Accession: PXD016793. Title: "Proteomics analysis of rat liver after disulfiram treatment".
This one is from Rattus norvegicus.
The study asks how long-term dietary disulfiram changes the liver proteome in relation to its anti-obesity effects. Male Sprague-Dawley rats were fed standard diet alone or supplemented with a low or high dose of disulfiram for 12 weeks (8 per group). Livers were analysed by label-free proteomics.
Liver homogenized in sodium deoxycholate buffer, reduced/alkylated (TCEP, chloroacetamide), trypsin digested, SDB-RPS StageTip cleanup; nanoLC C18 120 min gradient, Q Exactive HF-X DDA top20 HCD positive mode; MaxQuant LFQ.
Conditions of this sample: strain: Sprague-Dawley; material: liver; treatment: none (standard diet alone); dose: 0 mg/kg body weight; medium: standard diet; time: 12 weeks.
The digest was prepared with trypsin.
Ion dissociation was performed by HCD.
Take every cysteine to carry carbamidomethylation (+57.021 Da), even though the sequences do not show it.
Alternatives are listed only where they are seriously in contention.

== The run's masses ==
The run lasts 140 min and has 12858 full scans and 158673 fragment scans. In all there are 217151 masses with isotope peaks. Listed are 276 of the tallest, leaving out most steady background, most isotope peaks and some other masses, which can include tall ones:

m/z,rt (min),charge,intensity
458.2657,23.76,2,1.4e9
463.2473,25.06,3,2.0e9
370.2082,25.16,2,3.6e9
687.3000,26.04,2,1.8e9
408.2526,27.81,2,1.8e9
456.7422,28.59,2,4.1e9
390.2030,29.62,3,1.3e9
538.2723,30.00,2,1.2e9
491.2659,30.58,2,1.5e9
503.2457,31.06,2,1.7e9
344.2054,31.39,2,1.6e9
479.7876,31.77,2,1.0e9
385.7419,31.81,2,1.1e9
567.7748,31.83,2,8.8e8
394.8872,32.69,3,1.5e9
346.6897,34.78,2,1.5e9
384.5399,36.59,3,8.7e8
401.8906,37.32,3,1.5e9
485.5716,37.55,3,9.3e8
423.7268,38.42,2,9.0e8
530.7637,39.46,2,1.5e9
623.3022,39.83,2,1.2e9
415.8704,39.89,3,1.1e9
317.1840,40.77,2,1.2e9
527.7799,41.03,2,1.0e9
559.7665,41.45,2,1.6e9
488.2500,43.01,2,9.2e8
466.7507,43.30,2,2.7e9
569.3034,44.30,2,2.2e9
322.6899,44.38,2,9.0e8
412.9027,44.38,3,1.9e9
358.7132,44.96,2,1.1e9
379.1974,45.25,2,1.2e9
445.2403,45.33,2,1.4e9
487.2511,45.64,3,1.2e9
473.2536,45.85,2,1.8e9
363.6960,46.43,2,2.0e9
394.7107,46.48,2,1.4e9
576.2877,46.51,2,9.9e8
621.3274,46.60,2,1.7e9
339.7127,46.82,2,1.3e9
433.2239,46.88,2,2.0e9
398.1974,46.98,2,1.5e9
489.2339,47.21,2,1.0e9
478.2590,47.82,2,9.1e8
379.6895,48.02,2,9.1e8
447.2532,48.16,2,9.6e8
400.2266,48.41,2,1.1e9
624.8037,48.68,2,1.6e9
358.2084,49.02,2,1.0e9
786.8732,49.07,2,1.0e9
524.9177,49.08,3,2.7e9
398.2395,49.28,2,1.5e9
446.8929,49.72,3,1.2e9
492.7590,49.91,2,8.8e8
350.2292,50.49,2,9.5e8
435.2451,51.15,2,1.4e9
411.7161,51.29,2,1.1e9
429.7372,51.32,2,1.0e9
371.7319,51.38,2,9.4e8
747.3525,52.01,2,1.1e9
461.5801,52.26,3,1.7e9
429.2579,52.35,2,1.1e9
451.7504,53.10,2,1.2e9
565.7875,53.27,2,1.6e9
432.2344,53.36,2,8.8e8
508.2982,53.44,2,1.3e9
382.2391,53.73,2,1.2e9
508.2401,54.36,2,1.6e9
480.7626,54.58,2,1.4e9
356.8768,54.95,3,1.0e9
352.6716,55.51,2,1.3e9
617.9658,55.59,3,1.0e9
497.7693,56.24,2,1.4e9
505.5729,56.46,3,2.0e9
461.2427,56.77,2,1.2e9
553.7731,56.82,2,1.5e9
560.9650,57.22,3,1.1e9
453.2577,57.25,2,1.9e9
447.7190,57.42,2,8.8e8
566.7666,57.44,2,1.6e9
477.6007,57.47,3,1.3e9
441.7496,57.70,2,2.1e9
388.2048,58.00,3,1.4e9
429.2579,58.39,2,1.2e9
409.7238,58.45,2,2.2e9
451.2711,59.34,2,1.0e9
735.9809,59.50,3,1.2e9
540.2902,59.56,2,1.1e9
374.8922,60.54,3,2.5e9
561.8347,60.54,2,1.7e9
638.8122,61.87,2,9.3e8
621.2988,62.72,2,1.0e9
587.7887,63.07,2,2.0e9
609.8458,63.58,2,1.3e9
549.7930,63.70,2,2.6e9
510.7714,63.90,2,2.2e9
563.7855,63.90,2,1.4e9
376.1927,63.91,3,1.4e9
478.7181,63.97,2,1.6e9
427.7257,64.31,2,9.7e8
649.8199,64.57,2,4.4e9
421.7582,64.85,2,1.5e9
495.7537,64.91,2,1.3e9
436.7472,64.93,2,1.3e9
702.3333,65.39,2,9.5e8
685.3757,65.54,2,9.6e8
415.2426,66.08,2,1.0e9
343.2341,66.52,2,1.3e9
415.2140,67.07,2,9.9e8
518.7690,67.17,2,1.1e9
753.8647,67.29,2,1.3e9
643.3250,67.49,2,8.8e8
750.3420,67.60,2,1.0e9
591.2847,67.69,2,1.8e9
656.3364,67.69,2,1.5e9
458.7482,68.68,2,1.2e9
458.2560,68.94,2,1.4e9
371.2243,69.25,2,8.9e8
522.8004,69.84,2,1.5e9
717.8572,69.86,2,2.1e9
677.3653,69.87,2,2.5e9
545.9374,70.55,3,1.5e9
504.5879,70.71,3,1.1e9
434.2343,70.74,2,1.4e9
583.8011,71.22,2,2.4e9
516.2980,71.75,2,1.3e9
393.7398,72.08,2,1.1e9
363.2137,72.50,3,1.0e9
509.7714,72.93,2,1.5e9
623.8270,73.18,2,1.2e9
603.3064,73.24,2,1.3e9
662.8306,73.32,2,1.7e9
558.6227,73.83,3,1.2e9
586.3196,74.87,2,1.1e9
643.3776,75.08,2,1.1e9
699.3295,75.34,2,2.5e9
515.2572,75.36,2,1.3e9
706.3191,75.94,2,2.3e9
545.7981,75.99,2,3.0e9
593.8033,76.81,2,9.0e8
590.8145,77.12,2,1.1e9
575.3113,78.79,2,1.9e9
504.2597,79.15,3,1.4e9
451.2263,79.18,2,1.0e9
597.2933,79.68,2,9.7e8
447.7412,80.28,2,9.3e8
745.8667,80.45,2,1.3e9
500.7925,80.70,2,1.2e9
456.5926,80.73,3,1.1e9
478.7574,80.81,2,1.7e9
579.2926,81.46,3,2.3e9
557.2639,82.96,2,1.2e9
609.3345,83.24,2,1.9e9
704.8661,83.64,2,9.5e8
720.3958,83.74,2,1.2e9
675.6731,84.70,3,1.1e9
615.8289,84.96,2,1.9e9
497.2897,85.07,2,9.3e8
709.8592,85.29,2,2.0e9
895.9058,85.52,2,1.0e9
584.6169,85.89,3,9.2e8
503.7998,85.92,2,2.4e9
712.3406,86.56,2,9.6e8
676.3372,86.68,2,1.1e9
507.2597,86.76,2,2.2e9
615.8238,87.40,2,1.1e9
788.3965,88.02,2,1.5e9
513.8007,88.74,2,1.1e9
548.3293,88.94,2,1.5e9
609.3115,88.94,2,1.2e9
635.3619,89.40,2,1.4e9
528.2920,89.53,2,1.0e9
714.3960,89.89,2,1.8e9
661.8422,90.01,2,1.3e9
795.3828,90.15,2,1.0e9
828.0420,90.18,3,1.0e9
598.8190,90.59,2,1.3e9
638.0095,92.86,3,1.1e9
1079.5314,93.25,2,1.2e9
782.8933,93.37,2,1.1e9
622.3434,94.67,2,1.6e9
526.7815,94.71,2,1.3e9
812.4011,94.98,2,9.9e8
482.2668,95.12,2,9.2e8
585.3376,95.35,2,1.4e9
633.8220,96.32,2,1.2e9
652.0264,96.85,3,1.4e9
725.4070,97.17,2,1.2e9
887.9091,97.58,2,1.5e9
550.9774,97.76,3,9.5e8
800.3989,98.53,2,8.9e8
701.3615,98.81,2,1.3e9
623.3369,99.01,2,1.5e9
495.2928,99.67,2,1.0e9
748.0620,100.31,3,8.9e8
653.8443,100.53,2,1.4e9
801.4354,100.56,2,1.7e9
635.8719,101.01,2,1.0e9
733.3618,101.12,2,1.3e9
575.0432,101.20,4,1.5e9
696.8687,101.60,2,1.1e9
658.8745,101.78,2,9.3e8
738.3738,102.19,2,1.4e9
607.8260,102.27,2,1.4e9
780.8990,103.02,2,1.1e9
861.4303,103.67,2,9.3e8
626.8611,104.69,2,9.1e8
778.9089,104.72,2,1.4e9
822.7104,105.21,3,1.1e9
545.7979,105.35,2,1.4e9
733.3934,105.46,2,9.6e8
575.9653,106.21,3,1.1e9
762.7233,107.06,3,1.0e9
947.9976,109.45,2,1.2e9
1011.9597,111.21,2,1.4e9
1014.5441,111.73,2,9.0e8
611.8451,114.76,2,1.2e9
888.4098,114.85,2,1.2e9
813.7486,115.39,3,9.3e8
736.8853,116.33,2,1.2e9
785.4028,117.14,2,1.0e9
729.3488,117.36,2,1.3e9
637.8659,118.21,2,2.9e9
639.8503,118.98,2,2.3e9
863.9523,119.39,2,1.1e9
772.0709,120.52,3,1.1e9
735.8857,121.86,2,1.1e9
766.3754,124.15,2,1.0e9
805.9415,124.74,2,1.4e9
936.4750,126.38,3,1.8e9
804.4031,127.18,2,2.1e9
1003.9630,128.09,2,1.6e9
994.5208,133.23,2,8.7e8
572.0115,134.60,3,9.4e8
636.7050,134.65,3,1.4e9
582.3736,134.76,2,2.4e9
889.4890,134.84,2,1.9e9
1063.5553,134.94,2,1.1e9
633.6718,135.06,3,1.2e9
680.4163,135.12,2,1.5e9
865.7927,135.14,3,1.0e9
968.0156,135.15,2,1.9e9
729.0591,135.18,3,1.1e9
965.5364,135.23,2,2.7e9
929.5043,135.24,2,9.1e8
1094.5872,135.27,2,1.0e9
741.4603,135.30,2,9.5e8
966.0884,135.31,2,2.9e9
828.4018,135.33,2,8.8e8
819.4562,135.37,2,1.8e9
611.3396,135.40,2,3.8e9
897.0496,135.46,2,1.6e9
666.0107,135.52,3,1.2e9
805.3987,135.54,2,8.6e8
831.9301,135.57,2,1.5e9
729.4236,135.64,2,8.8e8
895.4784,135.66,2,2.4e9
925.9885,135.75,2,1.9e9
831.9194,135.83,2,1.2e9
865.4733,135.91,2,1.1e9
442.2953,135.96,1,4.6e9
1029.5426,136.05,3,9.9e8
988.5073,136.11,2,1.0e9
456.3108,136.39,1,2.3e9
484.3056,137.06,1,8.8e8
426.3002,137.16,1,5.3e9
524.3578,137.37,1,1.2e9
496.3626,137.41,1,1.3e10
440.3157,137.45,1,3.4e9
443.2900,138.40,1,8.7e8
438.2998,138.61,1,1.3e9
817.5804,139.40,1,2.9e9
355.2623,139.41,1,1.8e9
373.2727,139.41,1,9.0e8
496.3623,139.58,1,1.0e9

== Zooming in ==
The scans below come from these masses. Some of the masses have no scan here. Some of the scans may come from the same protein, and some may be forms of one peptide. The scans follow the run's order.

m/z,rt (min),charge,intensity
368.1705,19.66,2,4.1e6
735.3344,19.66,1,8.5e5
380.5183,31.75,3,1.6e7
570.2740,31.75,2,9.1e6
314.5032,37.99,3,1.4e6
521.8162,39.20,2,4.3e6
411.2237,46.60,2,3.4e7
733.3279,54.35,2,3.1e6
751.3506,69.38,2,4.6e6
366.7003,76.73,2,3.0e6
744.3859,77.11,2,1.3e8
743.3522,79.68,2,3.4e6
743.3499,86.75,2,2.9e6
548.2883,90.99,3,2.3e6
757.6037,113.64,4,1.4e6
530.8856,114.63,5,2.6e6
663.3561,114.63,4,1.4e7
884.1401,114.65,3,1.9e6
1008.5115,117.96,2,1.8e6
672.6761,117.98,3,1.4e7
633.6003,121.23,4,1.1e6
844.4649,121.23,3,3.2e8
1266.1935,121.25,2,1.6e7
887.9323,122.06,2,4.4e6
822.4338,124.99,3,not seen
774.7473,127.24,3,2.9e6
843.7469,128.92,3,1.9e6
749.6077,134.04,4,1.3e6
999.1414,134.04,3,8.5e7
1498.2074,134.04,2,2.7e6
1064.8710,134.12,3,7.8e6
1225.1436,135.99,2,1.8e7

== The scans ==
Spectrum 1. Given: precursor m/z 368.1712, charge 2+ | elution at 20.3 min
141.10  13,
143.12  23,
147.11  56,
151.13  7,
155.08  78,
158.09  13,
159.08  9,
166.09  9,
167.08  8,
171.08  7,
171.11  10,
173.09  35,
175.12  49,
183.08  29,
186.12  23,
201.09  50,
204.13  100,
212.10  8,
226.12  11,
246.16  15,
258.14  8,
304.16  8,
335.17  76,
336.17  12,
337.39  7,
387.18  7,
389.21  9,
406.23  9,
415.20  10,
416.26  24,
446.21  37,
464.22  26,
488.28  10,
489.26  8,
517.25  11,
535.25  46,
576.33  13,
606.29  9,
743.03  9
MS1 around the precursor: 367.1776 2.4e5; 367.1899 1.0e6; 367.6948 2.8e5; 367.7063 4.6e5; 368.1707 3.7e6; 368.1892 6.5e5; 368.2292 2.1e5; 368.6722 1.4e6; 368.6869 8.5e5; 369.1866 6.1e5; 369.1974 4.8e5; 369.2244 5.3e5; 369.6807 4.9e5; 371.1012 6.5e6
Best match: EAAEMGK
Match confidence: very high, 99%
Protein: Elongation factor 1-alpha 1 (Eef1a1, P62630) (or a close relative)
Ions assigned: 204.13: y2, 335.17: y3, 147.11: y1, 201.09: b2, 535.25: y5, 446.21: y4-H2O, 173.09: a2, 183.08: b2-H2O, 464.22: y4, 186.12: y2-H2O, 517.25: y5-H2O, 606.29: y6

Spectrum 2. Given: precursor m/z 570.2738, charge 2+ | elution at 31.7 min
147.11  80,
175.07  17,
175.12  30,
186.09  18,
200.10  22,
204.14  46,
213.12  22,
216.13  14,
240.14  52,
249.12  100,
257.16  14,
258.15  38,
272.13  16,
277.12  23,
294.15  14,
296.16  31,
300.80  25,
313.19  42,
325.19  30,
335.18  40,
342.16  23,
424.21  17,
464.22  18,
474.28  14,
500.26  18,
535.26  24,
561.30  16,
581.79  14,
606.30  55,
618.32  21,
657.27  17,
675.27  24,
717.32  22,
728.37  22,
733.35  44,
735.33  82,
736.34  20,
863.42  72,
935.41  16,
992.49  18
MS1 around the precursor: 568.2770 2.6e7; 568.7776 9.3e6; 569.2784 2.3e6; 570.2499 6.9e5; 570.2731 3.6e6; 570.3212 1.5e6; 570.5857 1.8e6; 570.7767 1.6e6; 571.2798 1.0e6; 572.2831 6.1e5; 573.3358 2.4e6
Against scan 1, the neutral mass is about 404.21 Da heavier. Shared peaks include scan 1's y1, y2, y3, y4, y5 and y6.
Best match: FEKEAAEMGK
Match confidence: very high, 99%
Protein: Elongation factor 1-alpha 1 (Eef1a1, P62630) (or a close relative)
Ions assigned: 249.12: a2, 735.33: y7, 147.11: y1, 863.42: y8, 606.30: y6, 240.14: EK-H2O internal, 204.14: y2, 335.18: y3, 258.15: EK internal, 535.26: y5, 277.12: b2, 717.32: y7-H2O, 464.22: y4, 992.49: y9, 272.13: EAA internal, 294.15: b5-H2O++

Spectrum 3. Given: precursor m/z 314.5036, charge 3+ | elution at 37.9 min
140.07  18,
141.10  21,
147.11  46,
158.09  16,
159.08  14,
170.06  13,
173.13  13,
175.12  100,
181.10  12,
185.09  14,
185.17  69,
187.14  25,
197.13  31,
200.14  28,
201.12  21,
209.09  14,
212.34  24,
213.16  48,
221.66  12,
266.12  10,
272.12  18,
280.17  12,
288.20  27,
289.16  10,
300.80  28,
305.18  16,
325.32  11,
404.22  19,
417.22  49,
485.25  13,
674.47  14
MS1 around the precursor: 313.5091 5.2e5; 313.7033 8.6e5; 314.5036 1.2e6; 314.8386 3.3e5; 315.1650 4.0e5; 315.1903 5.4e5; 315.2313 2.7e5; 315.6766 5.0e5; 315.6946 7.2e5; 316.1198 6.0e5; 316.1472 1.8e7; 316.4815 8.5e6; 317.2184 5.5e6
Best match: unknown

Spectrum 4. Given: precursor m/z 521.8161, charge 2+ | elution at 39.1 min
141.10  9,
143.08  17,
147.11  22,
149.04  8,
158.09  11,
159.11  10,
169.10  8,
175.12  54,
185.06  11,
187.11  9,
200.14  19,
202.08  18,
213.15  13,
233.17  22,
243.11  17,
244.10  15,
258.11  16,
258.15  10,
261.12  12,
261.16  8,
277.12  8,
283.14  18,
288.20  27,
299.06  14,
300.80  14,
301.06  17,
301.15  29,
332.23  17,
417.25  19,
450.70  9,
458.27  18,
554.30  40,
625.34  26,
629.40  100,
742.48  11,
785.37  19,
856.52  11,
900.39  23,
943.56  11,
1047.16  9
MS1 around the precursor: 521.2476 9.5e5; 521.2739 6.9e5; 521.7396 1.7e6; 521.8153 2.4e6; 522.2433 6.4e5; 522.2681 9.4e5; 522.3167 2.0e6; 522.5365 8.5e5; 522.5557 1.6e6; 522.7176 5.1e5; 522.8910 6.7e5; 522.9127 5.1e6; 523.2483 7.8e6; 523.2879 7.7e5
Best match: TAQILVGVNK
Match confidence: very high, 98%
Protein: a variant or close relative of Elongation factor 1-alpha 1 (Eef1a1, P62630)
Ions assigned: 629.40: y6, 301.15: b3, 147.11: y1, 417.25: y4, 283.14: b3-H2O, 742.48: y7, 261.16: y2

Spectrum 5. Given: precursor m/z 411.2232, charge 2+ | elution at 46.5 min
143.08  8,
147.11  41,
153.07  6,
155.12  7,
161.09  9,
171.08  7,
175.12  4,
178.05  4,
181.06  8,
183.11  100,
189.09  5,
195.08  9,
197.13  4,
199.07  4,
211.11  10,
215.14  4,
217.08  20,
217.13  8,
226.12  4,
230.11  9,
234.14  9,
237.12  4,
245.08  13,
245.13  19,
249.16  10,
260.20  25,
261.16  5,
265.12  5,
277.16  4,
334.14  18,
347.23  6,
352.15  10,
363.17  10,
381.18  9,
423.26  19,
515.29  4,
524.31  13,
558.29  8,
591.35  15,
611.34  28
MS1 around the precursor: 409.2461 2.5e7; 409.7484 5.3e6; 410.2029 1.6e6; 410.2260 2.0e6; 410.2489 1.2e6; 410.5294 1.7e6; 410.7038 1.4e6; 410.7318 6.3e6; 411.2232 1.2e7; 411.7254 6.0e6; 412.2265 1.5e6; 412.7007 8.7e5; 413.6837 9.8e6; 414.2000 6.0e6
Best match: [Glu->pyro-Glu]-EVSTYIK
Match confidence: moderate, 70%
Protein: Elongation factor 1-alpha 1 (Eef1a1, P62630), if the peptide is right
Ions assigned: 183.11: a2, 147.11: y1, 611.34: y5, 260.20: y2, 423.26: y3, 334.14: STY-H2O internal, 524.31: y4, 352.15: STY internal, 249.16: YI-CO internal, 211.11: b2, 381.18: b4-H2O, 161.09: ST-CO internal, 171.08: ST-H2O internal, 265.12: TY internal, 189.09: ST internal, 277.16: YI internal, 237.12: TY-CO internal

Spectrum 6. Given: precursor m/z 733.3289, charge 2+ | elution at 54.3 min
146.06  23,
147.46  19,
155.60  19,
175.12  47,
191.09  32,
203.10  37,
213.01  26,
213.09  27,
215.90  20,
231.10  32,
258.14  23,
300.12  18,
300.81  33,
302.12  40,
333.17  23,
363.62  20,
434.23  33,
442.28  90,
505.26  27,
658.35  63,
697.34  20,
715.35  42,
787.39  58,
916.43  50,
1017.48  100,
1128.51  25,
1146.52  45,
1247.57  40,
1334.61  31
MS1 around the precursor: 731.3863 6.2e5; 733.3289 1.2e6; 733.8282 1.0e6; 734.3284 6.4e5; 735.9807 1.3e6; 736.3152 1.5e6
Best match: MSTETEETDGPLR
Match confidence: very high, 99%
Protein: Ubiquitin carboxyl-terminal hydrolase 15 (Usp15, Q9R085)
Ions assigned: 1017.48: y9, 442.28: y4, 658.35: y6, 787.39: y7, 916.43: y8, 175.12: y1, 1146.52: y10, 302.12: b3-H2O, 1247.57: y11, 203.10: TE-CO internal, 231.10: TE internal, 191.09: a2, 1334.61: y12, 213.09: TE-H2O internal, 1128.51: y10-H2O

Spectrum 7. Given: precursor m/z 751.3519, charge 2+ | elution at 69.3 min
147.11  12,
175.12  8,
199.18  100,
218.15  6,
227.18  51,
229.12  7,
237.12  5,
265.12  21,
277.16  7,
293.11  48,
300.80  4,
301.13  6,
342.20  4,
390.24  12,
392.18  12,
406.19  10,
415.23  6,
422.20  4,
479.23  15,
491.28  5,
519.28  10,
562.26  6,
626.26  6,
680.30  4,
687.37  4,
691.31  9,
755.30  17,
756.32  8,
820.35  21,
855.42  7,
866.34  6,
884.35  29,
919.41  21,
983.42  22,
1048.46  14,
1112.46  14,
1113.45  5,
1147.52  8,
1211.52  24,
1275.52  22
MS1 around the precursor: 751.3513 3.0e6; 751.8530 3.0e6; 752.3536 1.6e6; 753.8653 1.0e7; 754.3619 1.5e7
Best match: LIYEVEEM[Oxidation]GGM[Oxidation]AK
Match confidence: very high, 99%
Protein: Methylmalonyl-CoA mutase, mitochondrial (Mmut, D3ZKG1)
Ions assigned: 199.18: a2, 227.18: b2, 293.11: YE internal, 884.35: y8, 1211.52: y11-CH4SO, 1275.52: y11, 983.42: y9, 919.41: y9-CH4SO, 265.12: YE-CO internal, 820.35: y8-CH4SO, 755.30: y7, 479.23: y5, 1112.46: y10, 1048.46: y10-CH4SO, 392.18: YEV internal, 390.24: b3, 147.11: y1, 406.19: IYE internal, 519.28: b4, 691.31: y7-CH4SO, 229.12: EV internal, 277.16: IY internal, 415.23: y5-CH4SO, 562.26: y6-CH4SO, 626.26: y6, 218.15: y2, 866.34: y8-H2O, 491.28: a4, 422.20: y4

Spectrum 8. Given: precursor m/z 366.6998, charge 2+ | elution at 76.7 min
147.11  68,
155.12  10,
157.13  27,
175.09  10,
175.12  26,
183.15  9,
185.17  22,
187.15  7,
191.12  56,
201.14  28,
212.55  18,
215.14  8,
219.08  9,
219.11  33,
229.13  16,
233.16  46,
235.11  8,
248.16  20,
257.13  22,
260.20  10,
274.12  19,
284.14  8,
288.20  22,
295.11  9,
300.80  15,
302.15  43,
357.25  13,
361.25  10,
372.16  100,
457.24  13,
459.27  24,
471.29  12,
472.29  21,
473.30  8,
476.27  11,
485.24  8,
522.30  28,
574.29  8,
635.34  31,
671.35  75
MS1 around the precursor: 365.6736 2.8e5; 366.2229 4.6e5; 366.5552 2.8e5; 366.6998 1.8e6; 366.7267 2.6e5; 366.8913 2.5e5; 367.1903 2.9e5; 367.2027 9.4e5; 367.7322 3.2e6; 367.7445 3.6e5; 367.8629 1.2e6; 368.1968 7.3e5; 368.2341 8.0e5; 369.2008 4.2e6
Best match: unidentified

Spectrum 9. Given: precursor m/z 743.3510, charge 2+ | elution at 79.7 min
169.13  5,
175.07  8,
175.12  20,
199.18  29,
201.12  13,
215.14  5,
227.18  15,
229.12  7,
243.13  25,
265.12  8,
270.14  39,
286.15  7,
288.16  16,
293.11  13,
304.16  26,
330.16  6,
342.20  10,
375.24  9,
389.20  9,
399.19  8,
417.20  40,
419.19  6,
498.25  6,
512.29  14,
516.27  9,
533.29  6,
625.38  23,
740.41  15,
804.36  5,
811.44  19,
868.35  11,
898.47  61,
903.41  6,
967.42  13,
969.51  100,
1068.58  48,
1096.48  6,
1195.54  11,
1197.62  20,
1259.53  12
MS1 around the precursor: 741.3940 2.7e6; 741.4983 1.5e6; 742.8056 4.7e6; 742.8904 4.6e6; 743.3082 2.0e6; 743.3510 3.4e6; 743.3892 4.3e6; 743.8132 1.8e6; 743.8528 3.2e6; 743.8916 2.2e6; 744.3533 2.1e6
Best match: LIYEVEEM[Oxidation]GGMAK
Match confidence: low, 45%
Next best: LIYEVEEMGGM[Oxidation]AK (low, 45%)
The site of the modification is ambiguous.
Protein: Methylmalonyl-CoA mutase, mitochondrial (Mmut, D3ZKG1)
Ions assigned (first sequence): 199.18: a2, 227.18: b2, 201.12: y2-NH3, 967.42: y9, 1259.53: y11, 868.35: y8, 1195.54: y11-CH4SO, 804.36: y8-CH4SO
Further peaks fit a co-eluting peptide: SSLEVASADIHSLR (2+, m/z 742.89): 175.07: b2, 175.12: y1, 288.16: b3, 375.24: y3, 417.20: b4, 512.29: y4, 516.27: b5, 625.38: y5, 740.41: y6, 811.44: y7, 898.47: y8, 969.51: y9, 1068.58: y10, 1197.62: y11

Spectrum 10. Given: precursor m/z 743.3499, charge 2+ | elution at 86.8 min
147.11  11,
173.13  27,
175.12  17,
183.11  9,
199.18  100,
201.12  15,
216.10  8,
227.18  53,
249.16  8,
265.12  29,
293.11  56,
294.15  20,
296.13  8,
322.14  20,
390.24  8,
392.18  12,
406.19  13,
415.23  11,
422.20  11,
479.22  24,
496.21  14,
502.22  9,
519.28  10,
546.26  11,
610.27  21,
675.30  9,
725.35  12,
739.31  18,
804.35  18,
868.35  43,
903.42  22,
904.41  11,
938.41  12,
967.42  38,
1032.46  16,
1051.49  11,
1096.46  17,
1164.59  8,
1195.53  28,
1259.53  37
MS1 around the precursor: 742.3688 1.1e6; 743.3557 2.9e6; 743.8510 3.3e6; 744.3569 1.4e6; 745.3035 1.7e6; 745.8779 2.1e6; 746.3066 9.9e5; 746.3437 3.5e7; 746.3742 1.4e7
Relative to scan 7, the neutral mass is about 16.00 Da lighter. Shared peaks include scan 7's b2, b3, b4, y1, y4 and y5. Shifted by that mass: scan 7's y6 to 610.27, y7 to 739.31, y8 to 868.35, y9 to 967.42, y10 to 1096.46.
Best match: LIYEVEEMGGM[Oxidation]AK
Match confidence: very high, 99%
Protein: Methylmalonyl-CoA mutase, mitochondrial (Mmut, D3ZKG1)
Ions assigned: 199.18: a2, 293.11: YE internal, 227.18: b2, 868.35: y8, 967.42: y9, 1259.53: y11, 265.12: YE-CO internal, 1195.53: y11-CH4SO, 479.22: y5, 903.42: y9-CH4SO, 610.27: y6, 804.35: y8-CH4SO, 739.31: y7, 1096.46: y10, 1032.46: y10-CH4SO, 201.12: y2-NH3, 406.19: IYE internal, 392.18: YEV internal, 147.11: y1, 422.20: y4, 415.23: y5-CH4SO, 546.26: y6-CH4SO, 519.28: b4, 390.24: b3

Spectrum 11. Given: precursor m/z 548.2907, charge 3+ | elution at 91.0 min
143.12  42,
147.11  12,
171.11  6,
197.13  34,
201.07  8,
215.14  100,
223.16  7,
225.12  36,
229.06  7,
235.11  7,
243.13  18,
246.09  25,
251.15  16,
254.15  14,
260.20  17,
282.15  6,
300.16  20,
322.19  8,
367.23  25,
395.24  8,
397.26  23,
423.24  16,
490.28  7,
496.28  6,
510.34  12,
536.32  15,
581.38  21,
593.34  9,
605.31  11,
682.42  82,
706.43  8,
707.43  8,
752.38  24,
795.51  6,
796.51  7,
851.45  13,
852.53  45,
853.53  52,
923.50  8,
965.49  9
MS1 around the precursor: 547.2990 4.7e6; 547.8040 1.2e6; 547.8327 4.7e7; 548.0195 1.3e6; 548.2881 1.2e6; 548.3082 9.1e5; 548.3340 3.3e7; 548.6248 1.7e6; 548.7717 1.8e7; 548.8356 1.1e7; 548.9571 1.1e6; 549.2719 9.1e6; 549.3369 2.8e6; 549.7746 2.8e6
Best match: unassigned
Some peaks fit a peptide that may have been co-isolated: ELGITALHIK (2+, m/z 547.83): 147.11: y1, 243.13: b2, 260.20: y2, 300.16: b3, 397.26: y3, 510.34: y4, 581.38: y5, 682.42: y6, 795.51: y7, 852.53: y8

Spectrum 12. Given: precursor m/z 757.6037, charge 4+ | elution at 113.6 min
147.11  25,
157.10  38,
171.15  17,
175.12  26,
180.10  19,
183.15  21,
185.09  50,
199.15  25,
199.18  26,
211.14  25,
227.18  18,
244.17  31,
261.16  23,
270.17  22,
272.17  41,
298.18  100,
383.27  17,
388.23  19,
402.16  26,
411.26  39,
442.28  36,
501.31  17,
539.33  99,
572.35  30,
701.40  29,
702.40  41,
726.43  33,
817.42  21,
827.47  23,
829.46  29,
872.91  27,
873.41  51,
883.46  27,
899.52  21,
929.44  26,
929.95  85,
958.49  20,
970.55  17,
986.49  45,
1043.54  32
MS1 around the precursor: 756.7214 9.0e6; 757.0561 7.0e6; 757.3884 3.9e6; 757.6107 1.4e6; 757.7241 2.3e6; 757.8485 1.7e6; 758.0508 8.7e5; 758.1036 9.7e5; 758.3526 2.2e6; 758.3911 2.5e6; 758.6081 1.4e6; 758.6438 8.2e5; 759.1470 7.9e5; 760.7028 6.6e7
Best match: SGDAAIVDM[Oxidation]VPGKPM[Oxidation]CVESFSDYPPLGR
Match confidence: low, 60%
Protein: Elongation factor 1-alpha 1 (Eef1a1, P62630), if the peptide is right
Ions assigned: 539.33: y5, 702.40: y6, 442.28: y4, 402.16: b5, 175.12: y1, 270.17: y5++, 817.42: y7

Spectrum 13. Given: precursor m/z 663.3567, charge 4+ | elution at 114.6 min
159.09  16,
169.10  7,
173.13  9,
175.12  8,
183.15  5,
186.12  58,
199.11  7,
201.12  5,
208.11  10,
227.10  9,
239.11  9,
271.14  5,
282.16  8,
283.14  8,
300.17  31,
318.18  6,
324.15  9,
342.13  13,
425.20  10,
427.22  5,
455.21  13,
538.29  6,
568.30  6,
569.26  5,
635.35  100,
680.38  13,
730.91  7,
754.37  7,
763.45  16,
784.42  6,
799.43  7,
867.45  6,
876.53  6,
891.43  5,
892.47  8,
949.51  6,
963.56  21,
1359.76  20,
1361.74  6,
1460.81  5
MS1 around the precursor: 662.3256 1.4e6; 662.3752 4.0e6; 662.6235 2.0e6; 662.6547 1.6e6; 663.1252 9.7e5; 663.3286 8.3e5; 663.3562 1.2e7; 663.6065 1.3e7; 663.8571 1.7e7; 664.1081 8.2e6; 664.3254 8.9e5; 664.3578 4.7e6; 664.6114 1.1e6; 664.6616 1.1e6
Best match: GKNPEDLIWHTPEGISIKPLYSR
Match confidence: very high, 99%
Protein: Methylmalonyl-CoA mutase, mitochondrial (Mmut, D3ZKG1)
Ions assigned: 635.35: y5, 186.12: b2, 300.17: b3, 963.56: y8, 1359.76: y12, 763.45: y6, 159.09: immonium W, 455.21: PEDL internal, 342.13: PED internal, 680.38: y12++, 227.10: PE internal, 239.11: HT internal, 173.13: IS-CO internal, 283.14: b3-NH3, 892.47: y15++, 282.16: b3-H2O, 175.12: y1, 730.91: y13++, 199.11: TP internal, 799.43: y14++, 169.10: b2-NH3, 754.37: b7, 538.29: y4, 876.53: y7, 867.45: b8, 568.30: PEDLI internal, 784.42: y20+++, 318.18: y5++, 1460.81: y13, 201.12: IS internal

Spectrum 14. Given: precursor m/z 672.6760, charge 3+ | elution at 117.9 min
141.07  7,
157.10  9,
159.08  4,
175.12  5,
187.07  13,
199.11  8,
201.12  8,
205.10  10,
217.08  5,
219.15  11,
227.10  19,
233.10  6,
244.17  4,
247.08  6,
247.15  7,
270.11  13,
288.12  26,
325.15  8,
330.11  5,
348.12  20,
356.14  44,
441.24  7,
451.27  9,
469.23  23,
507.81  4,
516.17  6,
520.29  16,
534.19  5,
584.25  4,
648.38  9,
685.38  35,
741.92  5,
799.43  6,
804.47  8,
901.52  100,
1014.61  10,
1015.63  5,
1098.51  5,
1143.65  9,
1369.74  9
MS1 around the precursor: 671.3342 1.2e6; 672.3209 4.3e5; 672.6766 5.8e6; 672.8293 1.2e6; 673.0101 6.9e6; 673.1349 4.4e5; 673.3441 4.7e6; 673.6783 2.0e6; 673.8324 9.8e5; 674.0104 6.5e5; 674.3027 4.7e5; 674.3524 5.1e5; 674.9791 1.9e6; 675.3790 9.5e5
Best match: ADTMDLPEELPGVKPFTR
Match confidence: very high, 99%
Protein: Methylmalonyl-CoA mutase, mitochondrial (Mmut, D3ZKG1)
Ions assigned: 901.52: y8, 356.14: PEE internal, 685.38: y12++, 288.12: b3, 469.23: LPEE internal, 348.12: DTM internal, 227.10: PE internal, 520.29: y4, 187.07: b2, 270.11: b3-H2O, 205.10: TM-CO internal, 1014.61: y9, 157.10: GV internal, 648.38: y5, 1143.65: y10, 1369.74: y12, 451.27: y8++, 199.11: PE-CO internal, 804.47: y7, 247.08: MD internal, 799.43: y14++, 233.10: TM internal, 175.12: y1, 330.11: DTM-H2O internal, 741.92: y13++, 534.19: b5, 217.08: DT internal, 159.08: a2, 507.81: y9++

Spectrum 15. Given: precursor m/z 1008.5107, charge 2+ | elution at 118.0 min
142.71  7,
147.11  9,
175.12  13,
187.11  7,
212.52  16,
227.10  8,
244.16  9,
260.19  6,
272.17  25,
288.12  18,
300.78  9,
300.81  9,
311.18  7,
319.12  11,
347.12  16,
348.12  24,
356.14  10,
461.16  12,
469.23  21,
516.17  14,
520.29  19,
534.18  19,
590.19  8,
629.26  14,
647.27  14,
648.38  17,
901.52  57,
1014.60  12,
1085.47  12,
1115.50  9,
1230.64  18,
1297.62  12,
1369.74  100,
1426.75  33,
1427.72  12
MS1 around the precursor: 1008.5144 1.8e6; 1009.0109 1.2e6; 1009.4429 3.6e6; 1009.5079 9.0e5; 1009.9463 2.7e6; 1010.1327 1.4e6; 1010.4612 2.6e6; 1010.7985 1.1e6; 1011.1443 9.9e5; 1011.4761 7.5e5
The same neutral mass as scan 14, in a different charge state and at about the same time. Shared peaks include scan 14's b3, b5, y1, y4, y5, y8, y9 and y12.
Best match: ADTMDLPEELPGVKPFTR
Match confidence: high, 90%
Protein: Methylmalonyl-CoA mutase, mitochondrial (Mmut, D3ZKG1)
Ions assigned: 1369.74: y12, 901.52: y8, 348.12: DTM internal, 469.23: LPEE internal, 520.29: y4, 534.18: b5, 288.12: b3, 648.38: y5, 629.26: b6-H2O, 516.17: b5-H2O, 647.27: b6, 175.12: y1, 1014.60: y9, 356.14: PEE internal, 1115.50: b10, 227.10: PE internal

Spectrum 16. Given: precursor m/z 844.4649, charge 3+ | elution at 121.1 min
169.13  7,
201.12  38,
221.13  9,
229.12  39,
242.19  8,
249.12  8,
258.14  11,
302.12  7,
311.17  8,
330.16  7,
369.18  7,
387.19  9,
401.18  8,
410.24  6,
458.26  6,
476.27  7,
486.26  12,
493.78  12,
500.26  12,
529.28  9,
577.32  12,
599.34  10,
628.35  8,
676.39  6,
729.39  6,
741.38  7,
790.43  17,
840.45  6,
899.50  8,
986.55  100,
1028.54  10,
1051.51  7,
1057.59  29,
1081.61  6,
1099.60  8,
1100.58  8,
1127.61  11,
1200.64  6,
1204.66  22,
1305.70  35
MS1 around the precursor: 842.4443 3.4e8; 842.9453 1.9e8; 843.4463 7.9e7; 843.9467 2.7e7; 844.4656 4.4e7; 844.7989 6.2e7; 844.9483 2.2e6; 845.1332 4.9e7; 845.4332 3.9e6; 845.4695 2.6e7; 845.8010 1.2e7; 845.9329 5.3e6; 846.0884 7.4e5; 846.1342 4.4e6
Best match: VETGVLKPGM[Oxidation]VVTFAPVNVTTEVK
Match confidence: very high, 99%
Protein: Elongation factor 1-alpha 1 (Eef1a1, P62630)
Ions assigned: 986.55: y9, 229.12: b2, 201.12: a2, 1305.70: y12, 1057.59: y10, 1204.66: y11, 790.43: y7, 493.78: y9++, 486.26: b5, 577.32: y5, 500.26: PGM[Oxidation]VV internal, 258.14: TGV internal, 1127.61: b11, 599.34: b6, 1028.54: b10, 387.19: b4, 221.13: TF-CO internal, 249.12: TF internal, 401.18: PGM[Oxidation]V internal, 311.17: PVN internal, 242.19: LK internal, 330.16: b3, 369.18: b4-H2O, 476.27: y4, 302.12: PGM[Oxidation] internal, 676.39: y6, 729.39: b14-NH3++, 458.26: y4-H2O, 410.24: PVNV internal

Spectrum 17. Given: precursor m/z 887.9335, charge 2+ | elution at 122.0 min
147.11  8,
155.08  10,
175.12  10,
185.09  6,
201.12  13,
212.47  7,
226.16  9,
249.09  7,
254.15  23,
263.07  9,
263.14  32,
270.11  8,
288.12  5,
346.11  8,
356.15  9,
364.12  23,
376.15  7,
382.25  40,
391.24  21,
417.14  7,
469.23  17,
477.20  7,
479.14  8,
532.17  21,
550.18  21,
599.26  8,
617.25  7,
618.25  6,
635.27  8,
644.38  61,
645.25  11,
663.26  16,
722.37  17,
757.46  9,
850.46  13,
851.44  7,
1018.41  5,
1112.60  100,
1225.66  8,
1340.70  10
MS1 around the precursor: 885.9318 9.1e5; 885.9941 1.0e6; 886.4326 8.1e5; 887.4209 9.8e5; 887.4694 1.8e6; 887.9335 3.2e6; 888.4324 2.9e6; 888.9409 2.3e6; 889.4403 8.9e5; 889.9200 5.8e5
Best match: ADTM[Oxidation]DLPEELPGVKPF
Match confidence: very high, 99%
Protein: Methylmalonyl-CoA mutase, mitochondrial (Mmut, D3ZKG1)
Ions assigned: 1112.60: y10, 644.38: y6, 382.25: PGVK internal, 263.14: y2, 364.12: DTM[Oxidation] internal, 254.15: PGV internal, 532.17: b5-H2O, 391.24: y3, 550.18: b5, 469.23: LPEE internal, 663.26: b6, 645.25: b6-H2O, 1340.70: y12, 155.08: PG internal, 226.16: KP internal, 757.46: y7, 263.07: M[Oxidation]D internal, 356.15: PEE internal, 346.11: DTM[Oxidation]-H2O internal, 479.14: DTM[Oxidation]D internal, 1225.66: y11, 599.26: b6-CH4SO, 635.27: a6, 270.11: b3-H2O, 477.20: TM[Oxidation]DL internal, 249.09: TM[Oxidation] internal, 417.14: b4-H2O, 376.15: M[Oxidation]DL internal, 288.12: b3, 1018.41: b9

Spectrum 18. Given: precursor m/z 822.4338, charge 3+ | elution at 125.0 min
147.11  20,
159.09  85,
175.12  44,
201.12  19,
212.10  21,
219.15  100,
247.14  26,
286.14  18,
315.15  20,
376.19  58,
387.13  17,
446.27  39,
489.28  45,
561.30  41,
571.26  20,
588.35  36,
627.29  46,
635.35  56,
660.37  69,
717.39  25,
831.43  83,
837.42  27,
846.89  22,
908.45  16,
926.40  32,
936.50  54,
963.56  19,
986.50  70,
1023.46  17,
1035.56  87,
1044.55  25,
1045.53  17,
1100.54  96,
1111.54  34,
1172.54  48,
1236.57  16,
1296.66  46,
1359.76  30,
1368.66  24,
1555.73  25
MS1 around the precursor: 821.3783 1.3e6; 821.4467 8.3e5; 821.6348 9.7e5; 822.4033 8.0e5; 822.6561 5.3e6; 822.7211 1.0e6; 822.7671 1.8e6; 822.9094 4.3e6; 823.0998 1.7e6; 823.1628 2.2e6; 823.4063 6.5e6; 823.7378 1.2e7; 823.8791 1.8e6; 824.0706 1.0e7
Compared with scan 13, this peptide measures about 185.12 Da lighter. Recurring here: that scan's y1, y5, y8 and y12.
Best match: NPEDLIWHTPEGISIKPLYSR
Match confidence: high, 90%
Protein: Methylmalonyl-CoA mutase, mitochondrial (Mmut, D3ZKG1)
Ions assigned: 159.09: immonium W, 635.35: y5, 175.12: y1, 1359.76: y12, 212.10: b2, 963.56: y8
Further peaks fit a co-eluting peptide: LNDHFPLVVWQTGSGTQTNM[Oxidation]NVNEVISNR (4+, m/z 822.40): 376.19: y3, 489.28: y4, 588.35: y5, 627.29: b5, 717.39: y6, 831.43: y7, 837.42: b7, 936.50: b8, 1035.56: b9

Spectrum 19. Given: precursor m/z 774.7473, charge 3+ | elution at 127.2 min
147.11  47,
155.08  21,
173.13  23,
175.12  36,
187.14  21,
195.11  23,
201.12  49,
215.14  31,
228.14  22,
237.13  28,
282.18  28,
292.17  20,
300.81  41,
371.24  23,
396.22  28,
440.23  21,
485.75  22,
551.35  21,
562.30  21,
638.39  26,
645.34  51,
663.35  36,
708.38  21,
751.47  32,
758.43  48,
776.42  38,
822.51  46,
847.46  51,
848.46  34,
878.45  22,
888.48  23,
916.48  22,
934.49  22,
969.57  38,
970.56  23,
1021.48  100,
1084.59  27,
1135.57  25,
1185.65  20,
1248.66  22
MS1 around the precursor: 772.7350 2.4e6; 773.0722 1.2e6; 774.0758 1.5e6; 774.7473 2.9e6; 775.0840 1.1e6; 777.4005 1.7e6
Best match: no reliable match

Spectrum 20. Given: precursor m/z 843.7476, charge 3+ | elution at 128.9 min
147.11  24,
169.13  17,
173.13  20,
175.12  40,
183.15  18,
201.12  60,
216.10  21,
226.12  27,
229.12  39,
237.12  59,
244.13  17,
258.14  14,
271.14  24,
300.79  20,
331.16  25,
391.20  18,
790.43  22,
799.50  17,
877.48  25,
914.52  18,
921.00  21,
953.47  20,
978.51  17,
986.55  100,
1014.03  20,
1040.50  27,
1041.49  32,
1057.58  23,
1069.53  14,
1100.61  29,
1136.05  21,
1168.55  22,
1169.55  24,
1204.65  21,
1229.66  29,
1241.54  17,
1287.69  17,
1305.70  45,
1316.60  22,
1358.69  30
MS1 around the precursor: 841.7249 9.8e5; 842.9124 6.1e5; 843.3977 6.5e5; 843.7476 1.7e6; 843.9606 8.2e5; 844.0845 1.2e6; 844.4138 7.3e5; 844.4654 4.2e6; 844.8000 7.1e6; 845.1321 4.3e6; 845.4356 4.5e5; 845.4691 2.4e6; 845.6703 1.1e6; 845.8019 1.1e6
Best match: AGEDEADSPELPRDVVNVVFVDR picked at isotope +1
Match confidence: high, 90%
Protein: Ferredoxin-2, mitochondrial (Fdx2, A6JNN6)
Ions assigned: 175.12: y1, 877.48: y15++, 1168.55: b22-H2O++, 921.00: y16++, 1136.05: y20++, 1014.03: y18++, 978.51: y17++, 1069.53: y19-H2O++

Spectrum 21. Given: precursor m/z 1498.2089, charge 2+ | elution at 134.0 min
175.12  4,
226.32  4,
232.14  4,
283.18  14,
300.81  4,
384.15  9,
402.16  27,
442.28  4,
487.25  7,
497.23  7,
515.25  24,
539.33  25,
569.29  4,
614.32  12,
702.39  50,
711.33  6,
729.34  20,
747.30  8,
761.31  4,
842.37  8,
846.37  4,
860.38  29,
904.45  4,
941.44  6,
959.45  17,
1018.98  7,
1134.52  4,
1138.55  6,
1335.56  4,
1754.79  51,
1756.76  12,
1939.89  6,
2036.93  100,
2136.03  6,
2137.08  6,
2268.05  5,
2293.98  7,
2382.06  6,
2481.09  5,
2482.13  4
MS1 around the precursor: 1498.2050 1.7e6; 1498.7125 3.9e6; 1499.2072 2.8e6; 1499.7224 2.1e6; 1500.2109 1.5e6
Best match: SGDAAIVDMVPGKPMCVESFSDYPPLGR
Match confidence: very high, 99%
Protein: Elongation factor 1-alpha 1 (Eef1a1, P62630)
Ions assigned: 1754.79: y15, 702.39: y6, 860.38: b9, 402.16: b5, 539.33: y5, 515.25: b6, 729.34: b8, 959.45: b10, 283.18: PGK internal, 614.32: b7, 384.15: b5-H2O, 842.37: b9-H2O, 1018.98: y18++, 497.23: b6-H2O, 487.25: a6, 2136.03: y19, 1138.55: y10, 941.44: b10-H2O, 711.33: b8-H2O, 1939.89: y17, 232.14: y2, 175.12: y1, 904.45: y8, 442.28: y4

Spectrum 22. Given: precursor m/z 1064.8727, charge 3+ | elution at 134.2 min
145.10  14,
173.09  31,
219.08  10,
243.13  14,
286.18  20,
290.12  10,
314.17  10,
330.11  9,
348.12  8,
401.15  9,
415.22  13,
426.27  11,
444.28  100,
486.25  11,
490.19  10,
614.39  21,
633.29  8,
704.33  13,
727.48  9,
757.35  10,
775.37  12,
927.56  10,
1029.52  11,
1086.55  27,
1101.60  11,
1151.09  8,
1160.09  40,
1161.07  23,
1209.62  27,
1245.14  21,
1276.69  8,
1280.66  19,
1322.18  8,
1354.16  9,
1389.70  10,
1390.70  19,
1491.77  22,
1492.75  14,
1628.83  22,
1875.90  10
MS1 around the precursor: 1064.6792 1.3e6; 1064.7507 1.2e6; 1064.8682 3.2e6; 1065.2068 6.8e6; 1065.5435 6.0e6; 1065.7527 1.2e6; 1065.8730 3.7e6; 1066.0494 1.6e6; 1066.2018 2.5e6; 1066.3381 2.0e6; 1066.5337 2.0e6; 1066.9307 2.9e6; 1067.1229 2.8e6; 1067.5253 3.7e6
Best match: TAIEAM[Oxidation]AAVFGGTQSLHTNSFDEALGLPTVK
Match confidence: very high, 99%
Protein: Methylmalonyl-CoA mutase, mitochondrial (Mmut, D3ZKG1)
Ions assigned: 444.28: y4, 1160.09: y22++, 173.09: b2, 1086.55: y21++, 1209.62: y23++, 1491.77: y14, 1628.83: y15, 1245.14: y24++, 614.39: y6, 286.18: b3, 1280.66: y25++, 1390.70: y13, 145.10: a2, 243.13: IE internal, 415.22: b4, 704.33: b7, 775.37: b8, 486.25: b5, 1029.52: y19++, 426.27: y4-H2O, 1389.70: y27++, 219.08: AM[Oxidation] internal, 290.12: AM[Oxidation]A internal, 314.17: AIE internal, 757.35: b8-H2O, 927.56: y9, 330.11: EAM[Oxidation]-H2O internal, 1354.16: y26++, 727.48: y7, 1151.09: y22-H2O++, 633.29: b6, 1276.69: y12, 1322.18: y26-CH4SO++, 348.12: EAM[Oxidation] internal

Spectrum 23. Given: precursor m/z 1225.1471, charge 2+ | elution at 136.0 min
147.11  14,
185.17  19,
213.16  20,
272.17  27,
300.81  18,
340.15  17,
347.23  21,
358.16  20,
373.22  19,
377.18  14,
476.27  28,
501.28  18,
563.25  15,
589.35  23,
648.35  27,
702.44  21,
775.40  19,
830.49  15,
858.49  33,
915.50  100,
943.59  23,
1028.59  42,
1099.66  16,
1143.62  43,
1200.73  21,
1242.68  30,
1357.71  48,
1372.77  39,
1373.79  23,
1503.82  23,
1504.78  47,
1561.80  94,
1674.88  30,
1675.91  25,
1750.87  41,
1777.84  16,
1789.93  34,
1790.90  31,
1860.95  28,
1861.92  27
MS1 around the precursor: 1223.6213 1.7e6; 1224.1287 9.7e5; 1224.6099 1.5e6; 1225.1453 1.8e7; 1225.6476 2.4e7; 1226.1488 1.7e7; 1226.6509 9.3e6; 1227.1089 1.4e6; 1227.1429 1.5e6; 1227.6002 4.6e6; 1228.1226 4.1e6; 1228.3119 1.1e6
Best match: VIATGFADLGFDVDIGPLFQTPR
Match confidence: very high, 99%
Protein: Methylmalonyl-CoA mutase, mitochondrial (Mmut, D3ZKG1)
Ions assigned: 915.50: y8, 1561.80: y14, 1357.71: y12, 1504.78: y13, 1143.62: y10, 1028.59: y9, 1789.93: y16, 858.49: y7, 1674.88: y15, 1242.68: y11, 1860.95: y17, 648.35: y5, 272.17: y2, 213.16: b2, 185.17: a2, 373.22: y3, 775.40: b8, 501.28: y4, 377.18: FQT internal

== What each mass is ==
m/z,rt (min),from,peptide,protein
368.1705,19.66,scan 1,EAAEMGK,Eef1a1 (or a close relative)
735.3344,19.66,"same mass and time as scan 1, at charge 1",EAAEMGK,Eef1a1 (or a close relative)
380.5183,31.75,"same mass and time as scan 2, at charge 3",FEKEAAEMGK,Eef1a1 (or a close relative)
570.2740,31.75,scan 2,FEKEAAEMGK,Eef1a1 (or a close relative)
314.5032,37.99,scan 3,unknown,-
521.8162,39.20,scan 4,TAQILVGVNK,a variant or close relative of Eef1a1
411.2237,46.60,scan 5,[Glu->pyro-Glu]-EVSTYIK (uncertain),"Eef1a1, if the peptide is right"
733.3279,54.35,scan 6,MSTETEETDGPLR,Usp15
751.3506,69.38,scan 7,LIYEVEEM[Oxidation]GGM[Oxidation]AK,Mmut
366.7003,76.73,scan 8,unknown,-
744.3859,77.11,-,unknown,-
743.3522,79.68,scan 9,LIYEVEEM[Oxidation]GGMAK (site uncertain),Mmut
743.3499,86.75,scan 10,LIYEVEEMGGM[Oxidation]AK,Mmut
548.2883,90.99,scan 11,unknown,-
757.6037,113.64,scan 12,SGDAAIVDM[Oxidation]VPGKPM[Oxidation]CVESFSDYPPLGR (uncertain),"Eef1a1, if the peptide is right"
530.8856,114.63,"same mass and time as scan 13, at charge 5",GKNPEDLIWHTPEGISIKPLYSR,Mmut
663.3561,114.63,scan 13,GKNPEDLIWHTPEGISIKPLYSR,Mmut
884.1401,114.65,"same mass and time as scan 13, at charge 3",GKNPEDLIWHTPEGISIKPLYSR,Mmut
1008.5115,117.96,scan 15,ADTMDLPEELPGVKPFTR,Mmut
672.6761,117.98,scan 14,ADTMDLPEELPGVKPFTR,Mmut
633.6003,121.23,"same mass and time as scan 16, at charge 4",VETGVLKPGM[Oxidation]VVTFAPVNVTTEVK,Eef1a1
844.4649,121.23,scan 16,VETGVLKPGM[Oxidation]VVTFAPVNVTTEVK,Eef1a1
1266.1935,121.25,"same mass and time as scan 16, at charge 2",VETGVLKPGM[Oxidation]VVTFAPVNVTTEVK,Eef1a1
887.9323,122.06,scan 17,ADTM[Oxidation]DLPEELPGVKPF,Mmut
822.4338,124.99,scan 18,NPEDLIWHTPEGISIKPLYSR,Mmut
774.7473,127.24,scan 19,unknown,-
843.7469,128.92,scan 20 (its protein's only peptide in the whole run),AGEDEADSPELPRDVVNVVFVDR picked at isotope +1,Fdx2 (rests on one peptide)
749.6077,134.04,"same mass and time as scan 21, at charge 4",SGDAAIVDMVPGKPMCVESFSDYPPLGR,Eef1a1
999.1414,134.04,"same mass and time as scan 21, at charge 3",SGDAAIVDMVPGKPMCVESFSDYPPLGR,Eef1a1
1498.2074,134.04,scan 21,SGDAAIVDMVPGKPMCVESFSDYPPLGR,Eef1a1
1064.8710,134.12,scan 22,TAIEAM[Oxidation]AAVFGGTQSLHTNSFDEALGLPTVK,Mmut
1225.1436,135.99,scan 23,VIATGFADLGFDVDIGPLFQTPR,Mmut

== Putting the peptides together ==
- Scans 1, 2, 4, 16 and 21: 5 peptides of Elongation factor 1-alpha 1 (Eef1a1, P62630) or of its close relatives. Scans 5 and 12 may belong here too.
- Scans 7, 9, 10, 13, 14, 15, 17, 18, 22 and 23: 7 peptides of Methylmalonyl-CoA mutase, mitochondrial (Mmut, D3ZKG1). These scans cover residues 136-176, 453-483, 528-540 and 716-738 of its 833 residues.